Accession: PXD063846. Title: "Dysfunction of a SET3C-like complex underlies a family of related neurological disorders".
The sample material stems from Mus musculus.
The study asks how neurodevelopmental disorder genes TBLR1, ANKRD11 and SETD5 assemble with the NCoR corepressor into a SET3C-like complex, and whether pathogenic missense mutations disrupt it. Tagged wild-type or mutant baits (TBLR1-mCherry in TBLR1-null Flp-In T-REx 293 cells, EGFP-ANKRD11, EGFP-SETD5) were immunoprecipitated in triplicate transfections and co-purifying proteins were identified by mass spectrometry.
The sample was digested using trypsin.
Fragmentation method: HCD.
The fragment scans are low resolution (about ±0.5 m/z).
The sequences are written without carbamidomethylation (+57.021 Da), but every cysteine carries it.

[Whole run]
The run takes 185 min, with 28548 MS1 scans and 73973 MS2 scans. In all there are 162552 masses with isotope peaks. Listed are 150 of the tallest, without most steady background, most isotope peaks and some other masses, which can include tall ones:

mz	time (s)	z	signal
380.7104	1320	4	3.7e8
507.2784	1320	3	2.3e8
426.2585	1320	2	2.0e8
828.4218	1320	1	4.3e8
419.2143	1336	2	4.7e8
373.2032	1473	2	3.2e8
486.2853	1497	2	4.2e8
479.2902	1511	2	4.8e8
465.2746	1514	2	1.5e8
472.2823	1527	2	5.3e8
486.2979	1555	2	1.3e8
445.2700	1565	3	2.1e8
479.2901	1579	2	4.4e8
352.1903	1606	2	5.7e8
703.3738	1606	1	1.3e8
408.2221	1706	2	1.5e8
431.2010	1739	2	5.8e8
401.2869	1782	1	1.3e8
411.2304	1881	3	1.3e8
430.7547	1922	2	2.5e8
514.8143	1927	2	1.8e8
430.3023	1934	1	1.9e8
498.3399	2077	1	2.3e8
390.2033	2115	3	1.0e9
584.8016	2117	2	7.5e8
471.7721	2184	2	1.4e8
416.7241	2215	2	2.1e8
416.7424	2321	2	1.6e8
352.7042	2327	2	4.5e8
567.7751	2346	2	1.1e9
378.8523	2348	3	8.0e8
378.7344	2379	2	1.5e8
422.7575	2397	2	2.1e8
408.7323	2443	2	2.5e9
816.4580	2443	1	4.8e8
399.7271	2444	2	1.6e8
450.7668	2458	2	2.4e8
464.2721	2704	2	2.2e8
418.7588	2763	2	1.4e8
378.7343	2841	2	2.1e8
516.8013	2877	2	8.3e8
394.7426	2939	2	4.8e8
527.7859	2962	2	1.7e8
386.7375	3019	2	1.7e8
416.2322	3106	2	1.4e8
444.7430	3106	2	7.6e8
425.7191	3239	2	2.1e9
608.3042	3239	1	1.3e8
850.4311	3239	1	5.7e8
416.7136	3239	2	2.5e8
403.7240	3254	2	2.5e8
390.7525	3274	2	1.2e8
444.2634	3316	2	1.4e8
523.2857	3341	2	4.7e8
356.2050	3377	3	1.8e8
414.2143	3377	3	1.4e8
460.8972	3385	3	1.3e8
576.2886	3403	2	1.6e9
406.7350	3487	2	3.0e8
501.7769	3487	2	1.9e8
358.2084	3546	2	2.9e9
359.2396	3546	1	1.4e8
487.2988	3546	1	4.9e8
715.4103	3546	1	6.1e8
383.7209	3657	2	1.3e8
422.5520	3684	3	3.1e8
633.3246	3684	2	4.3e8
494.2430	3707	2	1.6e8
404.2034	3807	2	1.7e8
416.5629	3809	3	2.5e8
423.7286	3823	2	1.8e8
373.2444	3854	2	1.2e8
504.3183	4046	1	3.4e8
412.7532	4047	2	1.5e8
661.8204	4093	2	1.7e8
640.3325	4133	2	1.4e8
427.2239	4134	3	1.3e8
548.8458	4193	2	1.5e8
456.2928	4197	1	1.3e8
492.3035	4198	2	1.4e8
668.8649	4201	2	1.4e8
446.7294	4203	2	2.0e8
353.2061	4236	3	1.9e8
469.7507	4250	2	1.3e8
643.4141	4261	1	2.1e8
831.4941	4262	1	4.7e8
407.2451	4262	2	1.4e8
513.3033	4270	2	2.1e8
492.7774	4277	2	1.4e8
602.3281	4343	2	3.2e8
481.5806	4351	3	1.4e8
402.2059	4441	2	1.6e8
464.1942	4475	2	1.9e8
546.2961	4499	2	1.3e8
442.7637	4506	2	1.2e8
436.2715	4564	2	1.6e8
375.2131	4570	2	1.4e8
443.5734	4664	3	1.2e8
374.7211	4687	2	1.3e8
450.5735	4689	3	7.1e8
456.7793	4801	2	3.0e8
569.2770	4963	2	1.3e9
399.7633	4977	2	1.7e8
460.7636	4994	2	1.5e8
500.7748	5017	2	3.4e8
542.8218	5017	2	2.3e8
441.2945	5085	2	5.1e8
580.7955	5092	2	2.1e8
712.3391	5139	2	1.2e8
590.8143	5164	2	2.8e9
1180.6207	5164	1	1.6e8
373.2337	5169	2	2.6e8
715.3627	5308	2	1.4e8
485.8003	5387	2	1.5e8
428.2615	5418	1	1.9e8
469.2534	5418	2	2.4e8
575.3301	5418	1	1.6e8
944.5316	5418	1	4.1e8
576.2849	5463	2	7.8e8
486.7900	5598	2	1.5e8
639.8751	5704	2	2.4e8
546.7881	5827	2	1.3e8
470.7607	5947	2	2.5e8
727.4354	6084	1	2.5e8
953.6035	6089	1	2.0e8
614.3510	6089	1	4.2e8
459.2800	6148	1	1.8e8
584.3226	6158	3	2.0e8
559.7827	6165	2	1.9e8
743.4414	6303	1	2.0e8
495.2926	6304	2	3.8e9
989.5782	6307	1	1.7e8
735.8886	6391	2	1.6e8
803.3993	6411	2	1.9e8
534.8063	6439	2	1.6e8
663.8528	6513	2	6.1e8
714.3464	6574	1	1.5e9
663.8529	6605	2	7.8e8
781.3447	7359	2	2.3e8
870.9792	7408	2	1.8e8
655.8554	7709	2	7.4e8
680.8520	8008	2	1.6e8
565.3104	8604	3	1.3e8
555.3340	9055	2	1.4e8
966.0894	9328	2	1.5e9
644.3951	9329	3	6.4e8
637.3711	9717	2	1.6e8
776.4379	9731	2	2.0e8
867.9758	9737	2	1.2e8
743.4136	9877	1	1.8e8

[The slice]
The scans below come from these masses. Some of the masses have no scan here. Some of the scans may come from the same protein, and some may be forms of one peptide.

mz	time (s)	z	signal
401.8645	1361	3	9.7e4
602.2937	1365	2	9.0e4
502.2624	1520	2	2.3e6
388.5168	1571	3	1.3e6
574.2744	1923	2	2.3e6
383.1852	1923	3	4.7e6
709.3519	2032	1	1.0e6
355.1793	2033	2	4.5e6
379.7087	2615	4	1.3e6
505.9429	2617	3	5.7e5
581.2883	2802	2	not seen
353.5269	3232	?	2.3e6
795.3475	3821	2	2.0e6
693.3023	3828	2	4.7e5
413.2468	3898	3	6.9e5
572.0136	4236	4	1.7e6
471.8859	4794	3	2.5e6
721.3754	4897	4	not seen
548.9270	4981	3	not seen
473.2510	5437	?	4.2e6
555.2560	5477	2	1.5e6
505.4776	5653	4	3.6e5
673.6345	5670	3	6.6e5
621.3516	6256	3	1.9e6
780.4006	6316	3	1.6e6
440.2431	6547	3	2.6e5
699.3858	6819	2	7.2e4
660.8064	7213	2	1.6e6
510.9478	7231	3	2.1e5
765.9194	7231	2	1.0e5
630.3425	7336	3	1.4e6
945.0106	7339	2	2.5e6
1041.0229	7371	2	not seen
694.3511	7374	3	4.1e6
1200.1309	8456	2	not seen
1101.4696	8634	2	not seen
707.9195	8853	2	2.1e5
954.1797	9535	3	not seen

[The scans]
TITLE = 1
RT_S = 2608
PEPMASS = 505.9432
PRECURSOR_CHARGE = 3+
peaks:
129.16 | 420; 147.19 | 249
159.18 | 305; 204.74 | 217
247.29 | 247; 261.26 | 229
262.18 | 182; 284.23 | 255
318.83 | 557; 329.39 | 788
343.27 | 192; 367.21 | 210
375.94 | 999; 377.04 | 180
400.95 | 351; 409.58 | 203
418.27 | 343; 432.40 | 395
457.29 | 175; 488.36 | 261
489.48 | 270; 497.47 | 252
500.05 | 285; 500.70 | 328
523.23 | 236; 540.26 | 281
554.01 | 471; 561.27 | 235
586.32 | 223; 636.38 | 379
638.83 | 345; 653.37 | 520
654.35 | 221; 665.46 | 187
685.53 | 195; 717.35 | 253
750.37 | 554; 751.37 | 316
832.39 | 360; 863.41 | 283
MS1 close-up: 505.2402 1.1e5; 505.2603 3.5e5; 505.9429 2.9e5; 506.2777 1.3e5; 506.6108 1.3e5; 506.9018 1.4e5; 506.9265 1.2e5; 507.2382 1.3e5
Peak annotations: 129.16 a1, 147.19 y1, 204.74 b3++, 261.26 b4++, 284.23 y2, 318.83 b5++, 375.94 b6++, 432.40 b7++, 457.29 b11+++, 500.05 parent-H2O+++, 523.23 y4-NH3, 540.26 y4, 636.38 b5, 653.37 y5, 654.35 y5 isotope, 685.53 b11++, 750.37 b6, 751.37 b6 isotope, 863.41 b7
Rank 1: RHNLDNLLQQHK (prob. 0.99)

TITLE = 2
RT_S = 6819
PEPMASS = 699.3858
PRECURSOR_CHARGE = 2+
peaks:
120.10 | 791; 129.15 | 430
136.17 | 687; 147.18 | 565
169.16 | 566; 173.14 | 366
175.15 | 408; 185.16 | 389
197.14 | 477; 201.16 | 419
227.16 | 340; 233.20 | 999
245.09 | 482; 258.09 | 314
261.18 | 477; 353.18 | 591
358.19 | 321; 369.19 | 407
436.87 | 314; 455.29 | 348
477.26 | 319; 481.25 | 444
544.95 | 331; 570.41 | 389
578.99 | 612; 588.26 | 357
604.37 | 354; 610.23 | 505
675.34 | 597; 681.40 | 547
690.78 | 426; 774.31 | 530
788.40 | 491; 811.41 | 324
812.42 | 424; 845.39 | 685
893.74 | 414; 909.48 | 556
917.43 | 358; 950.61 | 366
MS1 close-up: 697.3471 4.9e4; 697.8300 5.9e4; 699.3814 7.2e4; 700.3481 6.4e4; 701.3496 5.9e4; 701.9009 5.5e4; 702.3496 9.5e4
Peak annotations: 147.18 y1, 197.14 a2, 353.18 b3, 481.25 b4, 604.37 y5, 610.23 b5, 675.34 y6, 690.78 parent-H2O++, 788.40 y7, 909.48 b8, 917.43 y8
Rank 1: [-17.0265]-QLQQELADTLKK (prob. 0.99)

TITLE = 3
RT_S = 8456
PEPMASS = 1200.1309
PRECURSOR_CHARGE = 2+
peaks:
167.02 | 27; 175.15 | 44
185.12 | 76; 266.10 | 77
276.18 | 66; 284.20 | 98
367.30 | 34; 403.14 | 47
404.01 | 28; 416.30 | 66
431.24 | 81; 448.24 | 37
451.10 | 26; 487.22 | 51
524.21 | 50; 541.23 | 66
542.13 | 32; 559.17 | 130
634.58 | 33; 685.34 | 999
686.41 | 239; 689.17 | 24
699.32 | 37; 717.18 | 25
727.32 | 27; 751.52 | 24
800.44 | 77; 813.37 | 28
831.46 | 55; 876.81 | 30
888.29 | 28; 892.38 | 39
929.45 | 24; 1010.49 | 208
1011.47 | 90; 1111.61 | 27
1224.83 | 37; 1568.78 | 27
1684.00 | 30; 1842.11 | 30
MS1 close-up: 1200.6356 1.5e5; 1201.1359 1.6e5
Peak annotations: 167.02 b2-H2O, 175.15 y1, 185.12 b2, 266.10 b3-H2O, 284.20 b3, 403.14 a4, 416.30 y3, 431.24 b4, 487.22 y4, 541.23 b5-H2O, 559.17 b5, 685.34 y6, 686.41 y6 isotope, 699.32 b7-H2O, 800.44 y7, 813.37 b8-H2O, 831.46 b8, 888.29 b9, 1010.49 y9, 1011.47 y9 isotope, 1111.61 y10, 1224.83 y11, 1568.78 y15
Rank 1: PSVFQGTNGTSVITPLDPTAQLR (prob. 0.99)

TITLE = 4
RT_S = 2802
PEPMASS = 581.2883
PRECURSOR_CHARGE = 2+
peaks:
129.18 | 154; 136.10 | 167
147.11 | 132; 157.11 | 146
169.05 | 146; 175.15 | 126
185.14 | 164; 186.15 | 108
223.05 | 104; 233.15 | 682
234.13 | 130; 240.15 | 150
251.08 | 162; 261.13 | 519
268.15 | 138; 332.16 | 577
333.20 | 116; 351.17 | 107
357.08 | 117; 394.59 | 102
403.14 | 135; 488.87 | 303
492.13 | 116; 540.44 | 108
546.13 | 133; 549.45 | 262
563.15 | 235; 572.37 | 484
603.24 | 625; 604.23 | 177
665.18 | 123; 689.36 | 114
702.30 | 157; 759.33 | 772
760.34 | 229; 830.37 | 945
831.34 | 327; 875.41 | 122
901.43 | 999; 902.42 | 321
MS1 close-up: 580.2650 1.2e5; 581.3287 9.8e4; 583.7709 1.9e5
Peak annotations: 157.11 y1-H2O, 175.15 y1, 233.15 a2, 261.13 b2, 332.16 b3, 403.14 b4, 546.13 y5, 572.37 parent-H2O++, 603.24 y6, 604.23 y6 isotope, 702.30 y7, 759.33 y8, 760.34 y8 isotope, 830.37 y9, 831.34 y9 isotope, 901.43 y10, 902.42 y10 isotope
Rank 1: M[+15.9949]LAAGVGGQGER (prob. 0.99)

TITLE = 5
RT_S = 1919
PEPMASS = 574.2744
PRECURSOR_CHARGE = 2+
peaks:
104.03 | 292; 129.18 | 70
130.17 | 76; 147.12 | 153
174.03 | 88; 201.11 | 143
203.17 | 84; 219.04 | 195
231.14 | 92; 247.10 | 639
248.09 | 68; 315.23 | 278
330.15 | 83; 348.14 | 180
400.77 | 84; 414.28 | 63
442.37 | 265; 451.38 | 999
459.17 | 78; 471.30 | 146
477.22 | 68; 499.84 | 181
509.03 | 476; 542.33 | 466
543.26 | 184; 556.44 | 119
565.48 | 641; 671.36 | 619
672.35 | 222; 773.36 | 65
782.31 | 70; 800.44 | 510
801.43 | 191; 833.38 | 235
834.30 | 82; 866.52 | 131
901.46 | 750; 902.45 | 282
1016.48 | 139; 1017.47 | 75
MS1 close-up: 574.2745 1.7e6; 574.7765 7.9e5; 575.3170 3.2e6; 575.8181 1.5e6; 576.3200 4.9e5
Peak annotations: 129.18 y1-H2O, 130.17 y1-NH3, 147.12 y1, 201.11 y2-NH3, 219.04 a2, 247.10 b2, 315.23 y3, 330.15 b3-H2O, 348.14 b3, 400.77 y7++, 442.37 y8-H2O++, 451.38 y8++, 459.17 b4-H2O, 471.30 y4, 477.22 b4, 499.84 y9-H2O++, 509.03 y9++, 542.33 y5, 543.26 y5 isotope, 565.48 parent-H2O++, 671.36 y6, 672.35 y6 isotope, 782.31 y7-H2O, 800.44 y7, 801.43 y7 isotope, 833.38 b7, 834.30 b7 isotope, 901.46 y8, 902.45 y8 isotope, 1016.48 y9, 1017.47 y9 isotope
Rank 1: MDTEEARPAK (prob. 0.99)

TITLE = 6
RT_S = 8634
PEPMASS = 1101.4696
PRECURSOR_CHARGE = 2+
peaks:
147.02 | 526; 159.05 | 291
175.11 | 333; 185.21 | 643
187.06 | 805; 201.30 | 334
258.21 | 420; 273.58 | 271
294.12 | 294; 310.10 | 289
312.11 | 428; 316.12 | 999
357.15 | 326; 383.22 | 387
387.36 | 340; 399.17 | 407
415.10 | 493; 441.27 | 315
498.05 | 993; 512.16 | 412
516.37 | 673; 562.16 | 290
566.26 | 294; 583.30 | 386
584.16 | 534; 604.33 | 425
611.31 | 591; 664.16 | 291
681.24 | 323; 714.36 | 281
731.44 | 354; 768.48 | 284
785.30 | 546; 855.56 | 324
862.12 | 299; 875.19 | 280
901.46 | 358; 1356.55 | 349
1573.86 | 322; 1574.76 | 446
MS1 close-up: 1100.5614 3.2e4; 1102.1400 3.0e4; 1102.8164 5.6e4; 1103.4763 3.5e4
Peak annotations: 147.02 y1, 159.05 a2, 187.06 b2, 310.10 y2, 316.12 b3, 415.10 b4, 498.05 b5-H2O, 516.37 b5, 566.26 y4-H2O, 584.16 y4, 611.31 b6-H2O, 785.30 y6, 1573.86 y12
Rank 1: DAEVTIAFDYEYSNCNYK (prob. 0.99)

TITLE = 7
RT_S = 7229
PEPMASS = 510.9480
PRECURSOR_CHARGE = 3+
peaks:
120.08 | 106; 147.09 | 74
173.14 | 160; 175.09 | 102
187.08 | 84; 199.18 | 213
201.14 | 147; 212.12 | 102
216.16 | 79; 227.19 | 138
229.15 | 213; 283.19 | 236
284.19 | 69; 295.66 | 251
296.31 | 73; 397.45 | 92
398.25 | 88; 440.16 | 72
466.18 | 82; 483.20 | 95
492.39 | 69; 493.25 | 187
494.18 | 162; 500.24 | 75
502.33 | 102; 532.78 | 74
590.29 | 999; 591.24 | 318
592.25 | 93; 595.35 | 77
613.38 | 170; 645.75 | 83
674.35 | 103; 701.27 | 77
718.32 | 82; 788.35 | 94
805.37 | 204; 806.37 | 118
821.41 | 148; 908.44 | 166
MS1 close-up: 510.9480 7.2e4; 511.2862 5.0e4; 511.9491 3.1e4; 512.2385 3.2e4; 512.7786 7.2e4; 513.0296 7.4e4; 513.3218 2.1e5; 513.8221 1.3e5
Peak annotations: 175.09 y1, 199.18 a2, 227.19 b2, 295.66 y4++, 493.25 y3, 590.29 y4, 591.24 y4 isotope, 613.38 b6, 701.27 y5-NH3, 718.32 y5, 788.35 y6-NH3, 805.37 y6, 806.37 y6 isotope
Rank 1: LLDTIGISQPQW[+3.9949]R (prob. 0.85)

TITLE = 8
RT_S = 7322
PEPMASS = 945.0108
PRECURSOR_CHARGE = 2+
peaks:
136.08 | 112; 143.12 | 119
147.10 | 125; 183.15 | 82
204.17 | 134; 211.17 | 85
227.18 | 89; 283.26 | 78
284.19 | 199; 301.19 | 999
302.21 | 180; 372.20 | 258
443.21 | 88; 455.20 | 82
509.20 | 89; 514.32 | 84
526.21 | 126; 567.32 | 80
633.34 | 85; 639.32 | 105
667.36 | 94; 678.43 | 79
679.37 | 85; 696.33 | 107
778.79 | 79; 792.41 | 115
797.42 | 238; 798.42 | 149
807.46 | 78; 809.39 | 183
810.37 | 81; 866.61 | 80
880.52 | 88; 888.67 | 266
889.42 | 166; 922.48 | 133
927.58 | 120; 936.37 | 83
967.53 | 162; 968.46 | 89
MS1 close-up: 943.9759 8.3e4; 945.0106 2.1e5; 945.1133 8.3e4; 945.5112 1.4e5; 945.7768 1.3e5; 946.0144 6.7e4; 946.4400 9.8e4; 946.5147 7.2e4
Peak annotations: 147.10 y1, 183.15 a2, 204.17 y2, 211.17 b2, 283.26 y3-H2O, 284.19 y3-NH3, 301.19 y3, 372.20 y4, 443.21 y5, 514.32 y6, 639.32 b7, 678.43 b8-H2O, 679.37 b8-NH3, 696.33 b8, 792.41 b9-NH3, 797.42 y9, 798.42 y9 isotope, 809.39 b9, 810.37 b9 isotope, 888.67 y20++, 922.48 b10, 967.53 y11, 968.46 y11 isotope
Rank 1: LPGEGNAGLLGLGPEAAAPGK (prob. 0.99)

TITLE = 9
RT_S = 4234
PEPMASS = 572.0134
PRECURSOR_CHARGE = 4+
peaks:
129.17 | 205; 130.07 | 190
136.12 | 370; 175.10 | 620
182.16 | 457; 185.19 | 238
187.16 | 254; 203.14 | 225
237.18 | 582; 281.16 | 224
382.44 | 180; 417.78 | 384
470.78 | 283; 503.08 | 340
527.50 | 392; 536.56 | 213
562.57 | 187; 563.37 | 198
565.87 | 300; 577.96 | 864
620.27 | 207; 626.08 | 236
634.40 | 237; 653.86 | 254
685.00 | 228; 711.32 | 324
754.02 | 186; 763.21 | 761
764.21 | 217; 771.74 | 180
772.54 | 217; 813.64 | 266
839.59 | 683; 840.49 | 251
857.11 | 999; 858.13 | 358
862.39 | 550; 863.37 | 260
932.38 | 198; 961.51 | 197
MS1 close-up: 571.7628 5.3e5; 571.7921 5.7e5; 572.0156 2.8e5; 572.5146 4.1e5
Peak annotations: -
Rank 1: no reliable match

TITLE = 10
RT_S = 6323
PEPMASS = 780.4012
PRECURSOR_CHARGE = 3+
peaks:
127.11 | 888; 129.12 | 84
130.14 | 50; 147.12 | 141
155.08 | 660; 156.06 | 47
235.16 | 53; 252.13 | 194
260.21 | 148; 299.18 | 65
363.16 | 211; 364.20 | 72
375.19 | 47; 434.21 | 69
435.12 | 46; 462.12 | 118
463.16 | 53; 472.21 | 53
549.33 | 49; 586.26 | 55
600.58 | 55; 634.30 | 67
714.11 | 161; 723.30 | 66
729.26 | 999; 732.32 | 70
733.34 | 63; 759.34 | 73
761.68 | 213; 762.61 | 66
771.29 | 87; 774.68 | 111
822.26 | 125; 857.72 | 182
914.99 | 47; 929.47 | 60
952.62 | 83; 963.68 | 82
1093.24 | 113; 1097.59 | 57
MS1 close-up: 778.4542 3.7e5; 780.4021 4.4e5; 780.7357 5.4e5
Peak annotations: 127.11 a2, 129.12 y1-H2O, 147.12 y1, 155.08 b2, 252.13 b3, 260.21 y2, 634.30 y6, 714.11 y13++, 729.26 y20+++, 761.68 y21+++, 774.68 parent-H2O+++, 822.26 y15++, 857.72 y16++, 929.47 y9-H2O, 952.62 y17++, 1093.24 y20++
Rank 1: GPPPSW[+3.9949]ASEPERPSILSASELK (prob. 0.40)

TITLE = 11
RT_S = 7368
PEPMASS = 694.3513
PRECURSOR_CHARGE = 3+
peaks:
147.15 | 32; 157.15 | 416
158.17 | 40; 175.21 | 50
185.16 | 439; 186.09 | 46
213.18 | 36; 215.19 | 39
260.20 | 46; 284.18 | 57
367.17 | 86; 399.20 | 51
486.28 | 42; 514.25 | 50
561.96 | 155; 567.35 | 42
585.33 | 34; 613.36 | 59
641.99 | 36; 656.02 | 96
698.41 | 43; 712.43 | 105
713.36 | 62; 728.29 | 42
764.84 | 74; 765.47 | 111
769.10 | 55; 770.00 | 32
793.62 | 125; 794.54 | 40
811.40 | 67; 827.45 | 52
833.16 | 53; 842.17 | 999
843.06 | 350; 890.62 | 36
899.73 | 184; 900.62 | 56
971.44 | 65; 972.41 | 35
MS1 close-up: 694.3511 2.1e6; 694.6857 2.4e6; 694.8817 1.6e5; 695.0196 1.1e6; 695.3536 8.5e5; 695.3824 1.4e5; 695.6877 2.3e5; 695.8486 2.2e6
Peak annotations: 147.15 y1, 157.15 a2, 185.16 b2, 260.20 y2, 284.18 b3, 399.20 b4, 486.28 y8++, 561.96 y15+++, 567.35 y5, 585.33 y10++, 764.84 y13++, 793.62 y14++, 811.40 y7, 842.17 y15++, 899.73 y16++, 971.44 y8, 972.41 y8 isotope
Rank 1: ALVDPGPDFVVCDEGHILK (prob. 0.99)

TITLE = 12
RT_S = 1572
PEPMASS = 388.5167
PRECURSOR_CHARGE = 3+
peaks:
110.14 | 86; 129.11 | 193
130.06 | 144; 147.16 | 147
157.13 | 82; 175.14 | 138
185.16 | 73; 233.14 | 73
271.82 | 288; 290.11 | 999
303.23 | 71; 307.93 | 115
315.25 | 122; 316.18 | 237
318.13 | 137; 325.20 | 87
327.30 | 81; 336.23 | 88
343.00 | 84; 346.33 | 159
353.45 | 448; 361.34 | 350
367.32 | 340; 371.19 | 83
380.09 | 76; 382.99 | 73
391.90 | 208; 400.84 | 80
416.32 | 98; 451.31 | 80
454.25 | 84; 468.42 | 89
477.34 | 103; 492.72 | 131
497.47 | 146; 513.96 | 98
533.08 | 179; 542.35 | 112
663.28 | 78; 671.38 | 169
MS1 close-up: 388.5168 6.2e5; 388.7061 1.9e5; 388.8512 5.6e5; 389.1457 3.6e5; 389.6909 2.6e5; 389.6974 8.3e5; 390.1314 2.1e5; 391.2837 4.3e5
Relative to scan 5, the neutral mass is about 15.99 Da heavier. The peaks in common include scan 5's y1, y3, y5, y6, y7++ and y8++.
Peak annotations: 129.11 y1-H2O, 147.16 y1, 271.82 y5++, 315.25 y3, 327.30 y6-H2O++, 336.23 y6++ or a3, 391.90 y7-H2O++, 400.84 y7++, 416.32 b7-H2O++, 451.31 y8++, 454.25 y4-NH3, 542.35 y5, 671.38 y6
Rank 1: M[+15.9949]DTEEARPAK (prob. 0.99)

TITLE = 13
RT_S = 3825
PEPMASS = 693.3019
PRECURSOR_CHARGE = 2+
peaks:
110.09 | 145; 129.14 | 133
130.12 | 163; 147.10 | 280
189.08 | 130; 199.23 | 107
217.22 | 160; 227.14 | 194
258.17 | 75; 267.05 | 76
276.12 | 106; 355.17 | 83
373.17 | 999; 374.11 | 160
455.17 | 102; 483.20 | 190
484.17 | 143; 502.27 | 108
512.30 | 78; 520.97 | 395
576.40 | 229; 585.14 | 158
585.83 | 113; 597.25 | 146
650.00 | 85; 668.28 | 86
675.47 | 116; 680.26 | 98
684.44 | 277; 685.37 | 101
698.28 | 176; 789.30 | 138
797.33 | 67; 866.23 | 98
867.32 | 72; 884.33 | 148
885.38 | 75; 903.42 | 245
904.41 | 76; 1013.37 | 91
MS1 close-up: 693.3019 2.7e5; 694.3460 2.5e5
Peak annotations: 110.09 imm(H), 129.14 y1-H2O, 130.12 y1-NH3, 147.10 y1, 189.08 a2, 217.22 b2, 258.17 y2-H2O, 276.12 y2, 355.17 y3-H2O, 373.17 y3, 374.11 y3 isotope, 455.17 a4, 483.20 b4, 502.27 y4, 520.97 y8++, 576.40 y9-H2O++, 597.25 b5, 650.00 y10++, 680.26 b6-H2O, 684.44 parent-H2O++, 698.28 b6, 789.30 y6, 884.33 b7, 903.42 y7, 904.41 y7 isotope, 1013.37 b8
Rank 1: SEEHNTWEPEK (prob. 0.99)

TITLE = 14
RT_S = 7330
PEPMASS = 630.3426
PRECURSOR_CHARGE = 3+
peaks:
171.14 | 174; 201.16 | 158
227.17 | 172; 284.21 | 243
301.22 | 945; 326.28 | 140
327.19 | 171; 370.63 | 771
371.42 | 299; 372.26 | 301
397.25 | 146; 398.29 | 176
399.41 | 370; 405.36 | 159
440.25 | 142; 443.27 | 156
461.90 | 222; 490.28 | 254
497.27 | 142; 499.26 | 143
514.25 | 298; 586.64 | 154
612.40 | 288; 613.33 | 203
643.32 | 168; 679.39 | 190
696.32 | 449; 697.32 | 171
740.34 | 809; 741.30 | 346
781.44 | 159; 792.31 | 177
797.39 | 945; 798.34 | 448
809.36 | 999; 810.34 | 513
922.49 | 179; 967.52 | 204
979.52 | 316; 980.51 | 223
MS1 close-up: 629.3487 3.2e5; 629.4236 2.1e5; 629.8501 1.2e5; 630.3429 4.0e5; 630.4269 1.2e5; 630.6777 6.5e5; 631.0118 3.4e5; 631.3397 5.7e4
Same neutral mass as scan 8, at another charge and at about the same time. The peaks in common include scan 8's b9, b10, y3, y4, y5, y6, y9 and y11.
Peak annotations: 284.21 y3-NH3, 301.22 y3, 370.63 y8++, 372.26 y4, 397.25 b4, 399.41 y9++, 405.36 b9++, 443.27 y5, 461.90 b10++, 490.28 b11++, 497.27 y6-NH3, 514.25 y6, 643.32 y7, 679.39 b15-H2O++ or b8-NH3, 696.32 b8, 697.32 b8 isotope, 740.34 y8, 741.30 y8 isotope, 781.44 a9, 792.31 b9-NH3, 797.39 y9, 798.34 y9 isotope, 809.36 b9, 810.34 b9 isotope, 922.49 b10, 967.52 y11, 979.52 b11, 980.51 b11 isotope
Rank 1: LPGEGNAGLLGLGPEAAAPGK (prob. 0.99)

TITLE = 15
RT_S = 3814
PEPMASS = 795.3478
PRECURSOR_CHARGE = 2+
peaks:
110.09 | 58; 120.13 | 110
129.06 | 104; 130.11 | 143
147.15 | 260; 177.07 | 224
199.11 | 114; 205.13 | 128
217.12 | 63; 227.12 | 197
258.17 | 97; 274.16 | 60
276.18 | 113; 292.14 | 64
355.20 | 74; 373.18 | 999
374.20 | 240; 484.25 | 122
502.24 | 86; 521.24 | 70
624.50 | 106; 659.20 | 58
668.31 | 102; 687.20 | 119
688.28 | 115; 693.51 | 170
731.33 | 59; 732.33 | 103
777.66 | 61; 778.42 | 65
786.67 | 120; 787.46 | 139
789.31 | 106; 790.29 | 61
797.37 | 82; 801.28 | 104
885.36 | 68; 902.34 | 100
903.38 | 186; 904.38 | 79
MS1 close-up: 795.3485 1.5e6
Against scan 13, this peptide measures about 204.09 Da heavier. Shared peaks include scan 13's y1, y2, y3, y4, y6, y7 and y8++. Shifted by that mass: that scan's b4 to 687.20 (b6 here), b5 to 801.28 (b7 here), b6 to 902.34 (b8 here).
Peak annotations: 110.09 imm(H), 120.13 imm(F), 129.06 y1-H2O, 130.11 y1-NH3, 147.15 y1, 177.07 a2, 205.13 b2, 258.17 y2-H2O, 274.16 b3-H2O, 276.18 y2, 292.14 b3, 355.20 y3-H2O, 373.18 y3, 374.20 y3 isotope, 484.25 y4-H2O, 502.24 y4, 521.24 y8++, 659.20 a6, 687.20 b6, 688.28 y5, 693.51 y11++, 789.31 y6, 790.29 y6 isotope, 801.28 b7, 902.34 b8, 903.38 y7, 904.38 y7 isotope
Rank 1: GFSEEHNTWEPEK (prob. 0.99)

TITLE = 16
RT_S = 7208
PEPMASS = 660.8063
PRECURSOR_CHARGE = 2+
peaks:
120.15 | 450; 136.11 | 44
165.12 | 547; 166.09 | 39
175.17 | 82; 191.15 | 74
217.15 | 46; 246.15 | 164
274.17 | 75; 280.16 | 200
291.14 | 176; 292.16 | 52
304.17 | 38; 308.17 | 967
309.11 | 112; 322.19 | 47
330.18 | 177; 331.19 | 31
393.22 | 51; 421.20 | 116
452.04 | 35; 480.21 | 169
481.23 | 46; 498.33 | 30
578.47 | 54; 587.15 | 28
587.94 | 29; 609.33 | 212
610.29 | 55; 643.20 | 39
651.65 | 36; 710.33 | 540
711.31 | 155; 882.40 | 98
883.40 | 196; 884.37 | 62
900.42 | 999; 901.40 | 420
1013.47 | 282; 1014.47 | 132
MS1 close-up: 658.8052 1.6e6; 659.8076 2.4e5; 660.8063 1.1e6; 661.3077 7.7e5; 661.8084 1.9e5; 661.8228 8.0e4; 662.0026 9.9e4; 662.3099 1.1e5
Peak annotations: 175.17 y1, 280.16 a2, 304.17 y2-H2O, 308.17 b2, 322.19 y2, 421.20 b3, 480.21 y4, 481.23 y4 isotope, 498.33 y8-H2O++, 609.33 y5, 610.29 y5 isotope, 710.33 y6, 711.31 y6 isotope, 882.40 y7-H2O, 883.40 y7-NH3, 884.37 y7-NH3 isotope, 900.42 y7, 901.40 y7 isotope, 1013.47 y8, 1014.47 y8 isotope
Rank 1: FCIW[+3.9949]TESAFR (prob. 0.90)

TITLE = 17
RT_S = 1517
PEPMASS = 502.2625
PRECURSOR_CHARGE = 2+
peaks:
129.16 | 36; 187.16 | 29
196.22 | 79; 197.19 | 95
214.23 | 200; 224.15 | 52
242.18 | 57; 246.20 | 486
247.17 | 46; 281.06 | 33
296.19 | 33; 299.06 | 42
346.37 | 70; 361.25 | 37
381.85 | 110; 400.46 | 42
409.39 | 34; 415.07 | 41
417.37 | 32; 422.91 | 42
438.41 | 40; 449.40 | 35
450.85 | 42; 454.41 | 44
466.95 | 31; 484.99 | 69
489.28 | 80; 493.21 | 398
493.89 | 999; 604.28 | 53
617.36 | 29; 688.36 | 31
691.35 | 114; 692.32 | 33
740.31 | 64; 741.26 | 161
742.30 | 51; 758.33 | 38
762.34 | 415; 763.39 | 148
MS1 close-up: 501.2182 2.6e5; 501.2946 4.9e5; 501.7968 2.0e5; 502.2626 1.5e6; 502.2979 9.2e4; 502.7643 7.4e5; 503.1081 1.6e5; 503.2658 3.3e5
Peak annotations: 214.23 a2, 224.15 b2-H2O, 242.18 b2, 246.20 y2, 296.19 b3-NH3, 361.25 y3, 381.85 y7++, 489.28 y4, 493.21 parent-H2O++, 604.28 y5, 691.35 y6, 692.32 y6 isotope, 740.31 b7-H2O, 741.26 b7-NH3, 742.30 b7-NH3 isotope, 758.33 b7, 762.34 y7, 763.39 y7 isotope
Rank 1: QIASDKDAR (prob. 0.99)

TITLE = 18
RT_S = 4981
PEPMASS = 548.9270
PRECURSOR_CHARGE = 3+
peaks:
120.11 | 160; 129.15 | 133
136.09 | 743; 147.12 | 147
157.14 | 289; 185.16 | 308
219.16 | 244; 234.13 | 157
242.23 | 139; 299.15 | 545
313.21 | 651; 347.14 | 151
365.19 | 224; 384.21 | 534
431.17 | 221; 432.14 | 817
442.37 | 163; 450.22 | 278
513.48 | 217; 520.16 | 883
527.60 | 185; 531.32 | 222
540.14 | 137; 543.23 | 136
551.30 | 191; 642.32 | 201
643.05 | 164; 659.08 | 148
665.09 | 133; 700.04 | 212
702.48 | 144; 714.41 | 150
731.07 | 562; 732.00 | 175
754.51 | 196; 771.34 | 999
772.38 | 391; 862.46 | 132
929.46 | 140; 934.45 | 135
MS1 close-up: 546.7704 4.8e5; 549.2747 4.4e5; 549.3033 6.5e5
Peak annotations: 129.15 y1-H2O, 147.12 y1, 157.14 a2, 185.16 b2, 242.23 b3, 299.15 y3-H2O, 520.16 y15+++, 543.23 parent-H2O+++, 659.08 y12++ or b7, 665.09 b13++ or y6, 702.48 y13++, 731.07 y14++
Rank 1: SPGSGCILAHCMGLGK (prob. 0.90)

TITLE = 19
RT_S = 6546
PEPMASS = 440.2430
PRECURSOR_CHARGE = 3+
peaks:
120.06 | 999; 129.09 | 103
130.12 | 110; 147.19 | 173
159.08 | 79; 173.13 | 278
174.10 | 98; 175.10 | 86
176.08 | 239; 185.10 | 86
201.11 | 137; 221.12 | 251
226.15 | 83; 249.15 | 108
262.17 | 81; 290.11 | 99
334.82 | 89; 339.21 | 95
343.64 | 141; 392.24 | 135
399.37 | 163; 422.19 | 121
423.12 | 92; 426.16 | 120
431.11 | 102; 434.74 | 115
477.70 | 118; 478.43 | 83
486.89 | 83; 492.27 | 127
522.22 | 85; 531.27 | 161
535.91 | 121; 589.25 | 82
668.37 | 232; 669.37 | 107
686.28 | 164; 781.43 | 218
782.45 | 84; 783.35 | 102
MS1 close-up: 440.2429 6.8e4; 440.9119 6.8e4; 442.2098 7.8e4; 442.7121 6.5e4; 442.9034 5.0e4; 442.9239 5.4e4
Peak annotations: 120.06 imm(F), 129.09 y1-H2O, 130.12 y1-NH3, 147.19 y1, 221.12 a2, 249.15 b2, 262.17 y2, 334.82 y6++, 531.27 y5, 535.91 y9++, 668.37 y6, 669.37 y6 isotope, 781.43 y7, 782.45 y7 isotope
Rank 1: FTVW[+3.9949]LHGVLDK (prob. 0.85)

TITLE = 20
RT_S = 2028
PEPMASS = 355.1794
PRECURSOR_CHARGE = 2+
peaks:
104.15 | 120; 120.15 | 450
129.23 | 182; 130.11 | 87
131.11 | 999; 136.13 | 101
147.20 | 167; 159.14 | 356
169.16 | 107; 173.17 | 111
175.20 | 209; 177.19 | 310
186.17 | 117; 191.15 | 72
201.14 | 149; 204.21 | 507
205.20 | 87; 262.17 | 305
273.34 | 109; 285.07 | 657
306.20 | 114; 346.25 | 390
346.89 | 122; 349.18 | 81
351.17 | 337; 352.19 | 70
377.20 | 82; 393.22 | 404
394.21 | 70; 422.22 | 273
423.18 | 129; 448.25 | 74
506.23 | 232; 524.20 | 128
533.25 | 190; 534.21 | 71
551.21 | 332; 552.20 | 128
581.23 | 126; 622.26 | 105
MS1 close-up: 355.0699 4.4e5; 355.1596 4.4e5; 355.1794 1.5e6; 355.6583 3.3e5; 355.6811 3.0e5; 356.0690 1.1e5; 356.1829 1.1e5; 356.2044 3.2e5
Peak annotations: 120.15 imm(F), 131.11 a2, 147.20 y1, 159.14 b2, 186.17 y2-H2O, 204.21 y2, 346.25 parent-H2O++, 351.17 y3, 352.19 y3 isotope, 422.22 y4, 506.23 b5, 533.25 y5-H2O, 551.21 y5, 552.20 y5 isotope, 622.26 y6
Rank 1: SAEAFGK (prob. 0.98)

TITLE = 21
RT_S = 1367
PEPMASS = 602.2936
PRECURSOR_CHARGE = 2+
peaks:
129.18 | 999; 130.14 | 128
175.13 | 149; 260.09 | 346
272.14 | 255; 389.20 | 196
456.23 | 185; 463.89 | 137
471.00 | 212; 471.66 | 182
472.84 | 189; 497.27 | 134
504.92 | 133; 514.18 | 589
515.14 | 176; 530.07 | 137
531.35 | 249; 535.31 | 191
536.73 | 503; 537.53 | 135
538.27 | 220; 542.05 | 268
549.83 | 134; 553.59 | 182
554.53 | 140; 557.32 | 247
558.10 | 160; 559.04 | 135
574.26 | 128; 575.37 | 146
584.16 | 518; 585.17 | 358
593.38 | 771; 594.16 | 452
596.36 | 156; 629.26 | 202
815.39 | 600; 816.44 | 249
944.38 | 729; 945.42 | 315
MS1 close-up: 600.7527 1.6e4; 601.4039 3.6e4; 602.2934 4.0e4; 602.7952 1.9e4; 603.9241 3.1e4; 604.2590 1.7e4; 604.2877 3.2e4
Peak annotations: 175.13 y1, 260.09 b2, 272.14 y2, 389.20 b3, 472.84 y8++, 497.27 y4-NH3, 514.18 y4, 515.14 y4 isotope, 536.73 y9++, 593.38 parent-H2O++, 629.26 y5, 815.39 y7, 816.44 y7 isotope, 944.38 y8, 945.42 y8 isotope
Rank 1: MKEGEN[+0.9840]NKPR (prob. 0.95); or MKEGENN[+0.9840]KPR (prob. 0.05)

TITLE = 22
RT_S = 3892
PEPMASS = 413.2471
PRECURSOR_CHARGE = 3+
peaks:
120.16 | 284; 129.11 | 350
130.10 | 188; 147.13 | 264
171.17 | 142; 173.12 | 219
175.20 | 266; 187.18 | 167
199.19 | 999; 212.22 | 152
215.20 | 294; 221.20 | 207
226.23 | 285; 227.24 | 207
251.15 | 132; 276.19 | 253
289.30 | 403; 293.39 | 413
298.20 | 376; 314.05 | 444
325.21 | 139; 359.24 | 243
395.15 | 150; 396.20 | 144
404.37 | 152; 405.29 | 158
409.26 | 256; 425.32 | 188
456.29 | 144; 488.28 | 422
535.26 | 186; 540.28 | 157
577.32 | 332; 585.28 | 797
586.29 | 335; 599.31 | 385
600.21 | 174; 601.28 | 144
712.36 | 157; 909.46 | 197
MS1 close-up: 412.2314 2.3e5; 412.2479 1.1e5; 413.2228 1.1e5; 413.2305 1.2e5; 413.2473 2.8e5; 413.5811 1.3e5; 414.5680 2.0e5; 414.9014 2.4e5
Peak annotations: -
Rank 1: not identified

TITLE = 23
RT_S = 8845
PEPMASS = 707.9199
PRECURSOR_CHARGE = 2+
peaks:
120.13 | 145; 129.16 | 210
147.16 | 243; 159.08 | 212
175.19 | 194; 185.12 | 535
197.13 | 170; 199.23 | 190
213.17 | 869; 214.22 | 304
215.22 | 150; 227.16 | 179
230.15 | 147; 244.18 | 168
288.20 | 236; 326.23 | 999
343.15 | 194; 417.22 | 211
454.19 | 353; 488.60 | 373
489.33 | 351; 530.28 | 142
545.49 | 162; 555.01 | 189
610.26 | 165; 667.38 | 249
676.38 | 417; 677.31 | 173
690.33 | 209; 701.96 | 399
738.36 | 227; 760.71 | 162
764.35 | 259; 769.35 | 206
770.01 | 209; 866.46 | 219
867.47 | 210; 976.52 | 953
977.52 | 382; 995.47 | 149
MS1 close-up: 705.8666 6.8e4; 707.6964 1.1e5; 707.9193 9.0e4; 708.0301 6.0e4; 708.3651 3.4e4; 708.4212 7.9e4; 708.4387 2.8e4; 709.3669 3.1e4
Peak annotations: 175.19 y1, 185.12 a2, 213.17 b2, 326.23 b3, 488.60 y8++, 545.49 y9++, 764.35 y6, 976.52 y8, 977.52 y8 isotope
Rank 1: IVILPDYLEIAR (prob. 0.99)

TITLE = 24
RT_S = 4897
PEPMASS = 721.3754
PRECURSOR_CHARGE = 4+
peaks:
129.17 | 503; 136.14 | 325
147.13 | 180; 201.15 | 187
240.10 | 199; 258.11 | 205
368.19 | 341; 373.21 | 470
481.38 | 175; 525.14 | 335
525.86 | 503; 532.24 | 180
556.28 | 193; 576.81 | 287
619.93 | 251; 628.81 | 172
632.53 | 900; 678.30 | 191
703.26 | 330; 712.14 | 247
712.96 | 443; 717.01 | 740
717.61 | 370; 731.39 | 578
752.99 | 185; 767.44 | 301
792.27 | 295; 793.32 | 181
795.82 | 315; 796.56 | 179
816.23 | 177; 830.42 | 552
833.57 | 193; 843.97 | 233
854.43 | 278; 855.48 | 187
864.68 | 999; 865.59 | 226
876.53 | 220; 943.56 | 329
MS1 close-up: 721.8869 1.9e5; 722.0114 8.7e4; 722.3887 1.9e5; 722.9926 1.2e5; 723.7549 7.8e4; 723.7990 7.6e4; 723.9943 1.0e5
Peak annotations: 129.17 y1-H2O or b2++, 147.13 y1, 240.10 b2-NH3, 368.19 b3-NH3, 481.38 b4-NH3, 525.86 y10++, 556.28 y5-NH3, 576.81 y16+++, 703.26 y13++, 717.01 parent-H2O++++, 752.99 y21+++, 767.44 y7, 795.82 y22+++, 816.23 y15++, 833.57 y23+++, 843.97 b15-H2O++, 854.43 y8, 855.48 y8 isotope, 864.68 y16++
Rank 1: QQQLEEEAAKPPEPEKPVSPPPIESK (prob. 0.90)

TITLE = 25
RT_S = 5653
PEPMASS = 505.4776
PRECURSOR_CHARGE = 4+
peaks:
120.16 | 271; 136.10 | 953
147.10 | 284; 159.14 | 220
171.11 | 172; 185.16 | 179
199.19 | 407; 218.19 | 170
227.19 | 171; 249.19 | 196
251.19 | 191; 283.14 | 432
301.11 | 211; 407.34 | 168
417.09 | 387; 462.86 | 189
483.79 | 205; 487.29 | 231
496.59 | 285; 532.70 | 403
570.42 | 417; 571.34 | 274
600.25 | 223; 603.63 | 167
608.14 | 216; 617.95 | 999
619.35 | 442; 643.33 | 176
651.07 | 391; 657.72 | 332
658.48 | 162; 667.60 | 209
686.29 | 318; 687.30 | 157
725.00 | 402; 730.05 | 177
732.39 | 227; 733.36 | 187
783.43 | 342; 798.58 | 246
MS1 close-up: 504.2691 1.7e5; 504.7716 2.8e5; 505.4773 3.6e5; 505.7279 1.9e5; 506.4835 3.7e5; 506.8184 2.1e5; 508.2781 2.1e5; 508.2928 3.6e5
Peak annotations: 120.16 imm(F), 136.10 imm(Y), 147.10 y1, 218.19 y2, 283.14 a2, 483.79 b12+++, 532.70 y13+++, 570.42 y14+++, 617.95 b10++, 619.35 y15+++, 667.60 b11++, 686.29 y5, 687.30 y5 isotope, 725.00 b12++, 730.05 y12++, 798.58 y13++
Rank 1: YFLHDDRDDGVDYW[+3.9949]AK (prob. 0.85)

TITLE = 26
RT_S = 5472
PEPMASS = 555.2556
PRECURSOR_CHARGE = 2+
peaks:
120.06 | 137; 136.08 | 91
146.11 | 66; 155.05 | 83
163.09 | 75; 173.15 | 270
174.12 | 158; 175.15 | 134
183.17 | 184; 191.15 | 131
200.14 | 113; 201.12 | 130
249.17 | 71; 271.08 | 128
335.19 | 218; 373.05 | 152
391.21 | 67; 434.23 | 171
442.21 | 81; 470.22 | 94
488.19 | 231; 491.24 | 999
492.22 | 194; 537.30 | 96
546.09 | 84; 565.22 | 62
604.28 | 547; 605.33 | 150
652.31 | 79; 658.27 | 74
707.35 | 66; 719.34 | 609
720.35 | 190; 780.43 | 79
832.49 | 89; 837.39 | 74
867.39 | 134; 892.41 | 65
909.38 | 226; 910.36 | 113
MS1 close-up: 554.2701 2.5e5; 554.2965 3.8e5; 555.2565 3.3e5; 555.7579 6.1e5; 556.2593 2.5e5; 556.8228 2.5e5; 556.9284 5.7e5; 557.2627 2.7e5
Peak annotations: 173.15 a2, 175.15 y1, 183.17 b2-H2O, 201.12 b2, 335.19 y2, 391.21 b3, 434.23 y3, 488.19 b4-H2O, 491.24 y4, 492.22 y4 isotope, 546.09 parent-H2O++, 604.28 y5, 605.33 y5 isotope, 658.27 b6-H2O, 719.34 y6, 720.35 y6 isotope, 892.41 y7-NH3, 909.38 y7, 910.36 y7 isotope
Rank 1: EAW[+3.9949]DLGVCR (prob. 0.90)

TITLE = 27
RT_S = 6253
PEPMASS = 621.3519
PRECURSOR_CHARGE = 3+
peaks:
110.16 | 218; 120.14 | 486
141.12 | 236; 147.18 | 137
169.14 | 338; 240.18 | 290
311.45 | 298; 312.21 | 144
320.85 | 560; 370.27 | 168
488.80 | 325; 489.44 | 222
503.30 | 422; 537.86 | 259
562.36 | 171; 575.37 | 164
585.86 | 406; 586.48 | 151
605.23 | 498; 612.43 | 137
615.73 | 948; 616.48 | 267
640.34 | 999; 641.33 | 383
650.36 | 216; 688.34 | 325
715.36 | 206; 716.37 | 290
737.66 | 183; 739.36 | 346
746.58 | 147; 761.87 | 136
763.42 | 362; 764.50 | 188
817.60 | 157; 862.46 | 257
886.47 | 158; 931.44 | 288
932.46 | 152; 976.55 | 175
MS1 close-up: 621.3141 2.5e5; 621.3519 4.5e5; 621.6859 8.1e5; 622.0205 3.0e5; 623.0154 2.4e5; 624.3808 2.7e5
Peak annotations: 110.16 imm(H), 120.14 imm(F), 141.12 a2, 169.14 b2, 320.85 y5++, 370.27 y6++, 488.80 b9++, 503.30 y4, 562.36 b10++, 615.73 parent-H2O+++, 640.34 y5, 641.33 y5 isotope, 650.36 b6, 739.36 y6, 763.42 b7, 764.50 b7 isotope, 862.46 b8, 886.47 y7, 976.55 b9
Rank 1: APIRPDIVNFVHTNLR (prob. 0.99)

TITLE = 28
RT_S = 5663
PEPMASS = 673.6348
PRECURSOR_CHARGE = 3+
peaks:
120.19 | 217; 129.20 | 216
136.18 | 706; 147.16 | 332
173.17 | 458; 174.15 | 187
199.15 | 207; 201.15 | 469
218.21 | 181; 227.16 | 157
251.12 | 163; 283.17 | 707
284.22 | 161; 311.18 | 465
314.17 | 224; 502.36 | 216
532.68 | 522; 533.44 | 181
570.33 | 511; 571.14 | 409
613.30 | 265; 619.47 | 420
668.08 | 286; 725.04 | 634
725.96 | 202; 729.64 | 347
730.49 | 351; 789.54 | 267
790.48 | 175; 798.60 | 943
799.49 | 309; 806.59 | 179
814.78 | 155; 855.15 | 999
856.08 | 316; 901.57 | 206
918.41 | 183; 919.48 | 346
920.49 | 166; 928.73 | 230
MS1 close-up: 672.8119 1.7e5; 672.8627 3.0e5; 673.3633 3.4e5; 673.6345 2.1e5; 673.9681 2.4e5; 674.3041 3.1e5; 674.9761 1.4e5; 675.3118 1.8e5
The same neutral mass as scan 25, in a different charge state and at about the same time. The peaks in common include that scan's b12++, y1, y2, y12++, y13++, y13+++, y14+++ and y15+++.
Peak annotations: 120.19 imm(F), 129.20 y1-H2O, 136.18 imm(Y), 147.16 y1, 218.21 y2, 283.17 a2, 311.18 b2, 532.68 y13+++, 570.33 y14+++, 619.47 y15+++, 725.04 b12++, 729.64 y12++, 789.54 y13-H2O++, 798.60 y13++, 806.59 b13++, 855.15 y14++, 901.57 b14++, 928.73 y15++
Rank 1: YFLHDDRDDGVDYW[+3.9949]AK (prob. 0.90)

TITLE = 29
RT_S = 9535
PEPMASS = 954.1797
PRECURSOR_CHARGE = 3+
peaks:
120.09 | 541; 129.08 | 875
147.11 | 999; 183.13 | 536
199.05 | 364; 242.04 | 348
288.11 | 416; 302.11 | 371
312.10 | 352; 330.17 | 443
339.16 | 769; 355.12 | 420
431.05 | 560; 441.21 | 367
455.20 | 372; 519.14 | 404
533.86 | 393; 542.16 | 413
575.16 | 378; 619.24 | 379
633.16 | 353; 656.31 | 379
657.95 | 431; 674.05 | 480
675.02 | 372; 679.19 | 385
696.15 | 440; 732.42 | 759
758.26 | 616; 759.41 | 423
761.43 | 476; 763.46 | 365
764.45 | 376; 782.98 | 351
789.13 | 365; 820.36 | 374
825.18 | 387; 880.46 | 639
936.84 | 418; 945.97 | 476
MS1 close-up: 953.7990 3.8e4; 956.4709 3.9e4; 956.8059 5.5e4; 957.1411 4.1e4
Peak annotations: 120.09 imm(F), 288.11 y2, 619.24 b5, 732.42 b6, 758.26 y14++, 763.46 y7, 820.36 y8, 880.46 y17++
Rank 1: IGEW[+3.9949]ELIQESGVPLKPLFGPGYTGIR (prob. 0.35)

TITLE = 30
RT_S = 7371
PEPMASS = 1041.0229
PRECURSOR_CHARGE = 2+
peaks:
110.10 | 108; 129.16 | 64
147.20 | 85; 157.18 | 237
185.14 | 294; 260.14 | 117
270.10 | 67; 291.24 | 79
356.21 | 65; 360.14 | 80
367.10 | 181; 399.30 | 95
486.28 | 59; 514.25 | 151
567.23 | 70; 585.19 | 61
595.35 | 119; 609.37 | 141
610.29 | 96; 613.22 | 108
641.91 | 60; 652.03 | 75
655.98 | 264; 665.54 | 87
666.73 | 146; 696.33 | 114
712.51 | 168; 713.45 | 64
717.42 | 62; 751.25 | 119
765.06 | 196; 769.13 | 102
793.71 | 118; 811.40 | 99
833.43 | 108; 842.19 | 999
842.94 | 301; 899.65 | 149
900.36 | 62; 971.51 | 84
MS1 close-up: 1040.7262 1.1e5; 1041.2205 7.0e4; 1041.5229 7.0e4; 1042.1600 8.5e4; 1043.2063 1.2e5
Same neutral mass as scan 11, in a different charge state and at about the same time. Recurring here: that scan's y2, y5, y7, y8, y10++, y13++, y15++ and y16++.
Peak annotations: 110.10 imm(H), 129.16 y1-H2O, 147.20 y1, 157.18 a2, 185.14 b2, 260.14 y2, 356.21 y3-NH3, 399.30 b4, 567.23 y5, 585.19 y10++, 696.33 y6, 765.06 y13++, 811.40 y7, 842.19 y15++, 899.65 y16++, 971.51 y8
Rank 1: ALVDPGPDFVVCDEGHILK (prob. 0.99)

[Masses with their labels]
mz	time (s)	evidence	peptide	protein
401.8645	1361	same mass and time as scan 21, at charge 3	MKEGEN[+0.9840]NKPR (site uncertain)	Cbx5
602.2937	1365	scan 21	MKEGEN[+0.9840]NKPR (site uncertain)	Cbx5
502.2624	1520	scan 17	QIASDKDAR	-
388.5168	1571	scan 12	M[+15.9949]DTEEARPAK	-
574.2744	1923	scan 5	MDTEEARPAK	-
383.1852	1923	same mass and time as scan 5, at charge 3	MDTEEARPAK	-
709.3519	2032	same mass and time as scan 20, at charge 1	SAEAFGK	-
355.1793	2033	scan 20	SAEAFGK	-
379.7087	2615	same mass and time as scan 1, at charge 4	RHNLDNLLQQHK	-
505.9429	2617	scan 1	RHNLDNLLQQHK	-
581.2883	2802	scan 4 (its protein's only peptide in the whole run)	M[+15.9949]LAAGVGGQGER	Sap18b (rests on one peptide)
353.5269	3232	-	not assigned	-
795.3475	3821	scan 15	GFSEEHNTWEPEK	Cbx5
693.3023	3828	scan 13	SEEHNTWEPEK	Cbx5
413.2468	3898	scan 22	not assigned	-
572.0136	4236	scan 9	not assigned	-
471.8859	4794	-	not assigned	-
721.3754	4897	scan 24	QQQLEEEAAKPPEPEKPVSPPPIESK	-
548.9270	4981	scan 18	SPGSGCILAHCMGLGK	-
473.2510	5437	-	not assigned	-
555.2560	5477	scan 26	EAW[+3.9949]DLGVCR	-
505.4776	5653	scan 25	YFLHDDRDDGVDYW[+3.9949]AK	-
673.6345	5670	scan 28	YFLHDDRDDGVDYW[+3.9949]AK	-
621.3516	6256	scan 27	APIRPDIVNFVHTNLR	Rpl4
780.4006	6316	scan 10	GPPPSW[+3.9949]ASEPERPSILSASELK (only a guess)	-
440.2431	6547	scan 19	FTVW[+3.9949]LHGVLDK	-
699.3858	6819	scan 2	[-17.0265]-QLQQELADTLKK	-
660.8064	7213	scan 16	FCIW[+3.9949]TESAFR	Rpl4
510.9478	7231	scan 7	LLDTIGISQPQW[+3.9949]R	-
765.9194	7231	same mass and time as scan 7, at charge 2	LLDTIGISQPQW[+3.9949]R	-
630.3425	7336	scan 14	LPGEGNAGLLGLGPEAAAPGK	-
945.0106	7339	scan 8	LPGEGNAGLLGLGPEAAAPGK	-
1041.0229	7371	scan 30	ALVDPGPDFVVCDEGHILK	-
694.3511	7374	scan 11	ALVDPGPDFVVCDEGHILK	-
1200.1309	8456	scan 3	PSVFQGTNGTSVITPLDPTAQLR	-
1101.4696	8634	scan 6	DAEVTIAFDYEYSNCNYK	-
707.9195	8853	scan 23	IVILPDYLEIAR	Usp5
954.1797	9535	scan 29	IGEW[+3.9949]ELIQESGVPLKPLFGPGYTGIR (only a guess)	Usp5, if the peptide is right

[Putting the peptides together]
- Scans 13, 15 and 21: 3 peptides of Chromobox protein homolog 5 (Cbx5, Q61686). These scans cover residues 43-55 and 73-82 of its 191 residues.
- Scans 16 and 27: 2 peptides of Large ribosomal subunit protein uL4 (Rpl4, Q9D8E6). These scans cover residues 30-45 and 249-258 of its 419 residues.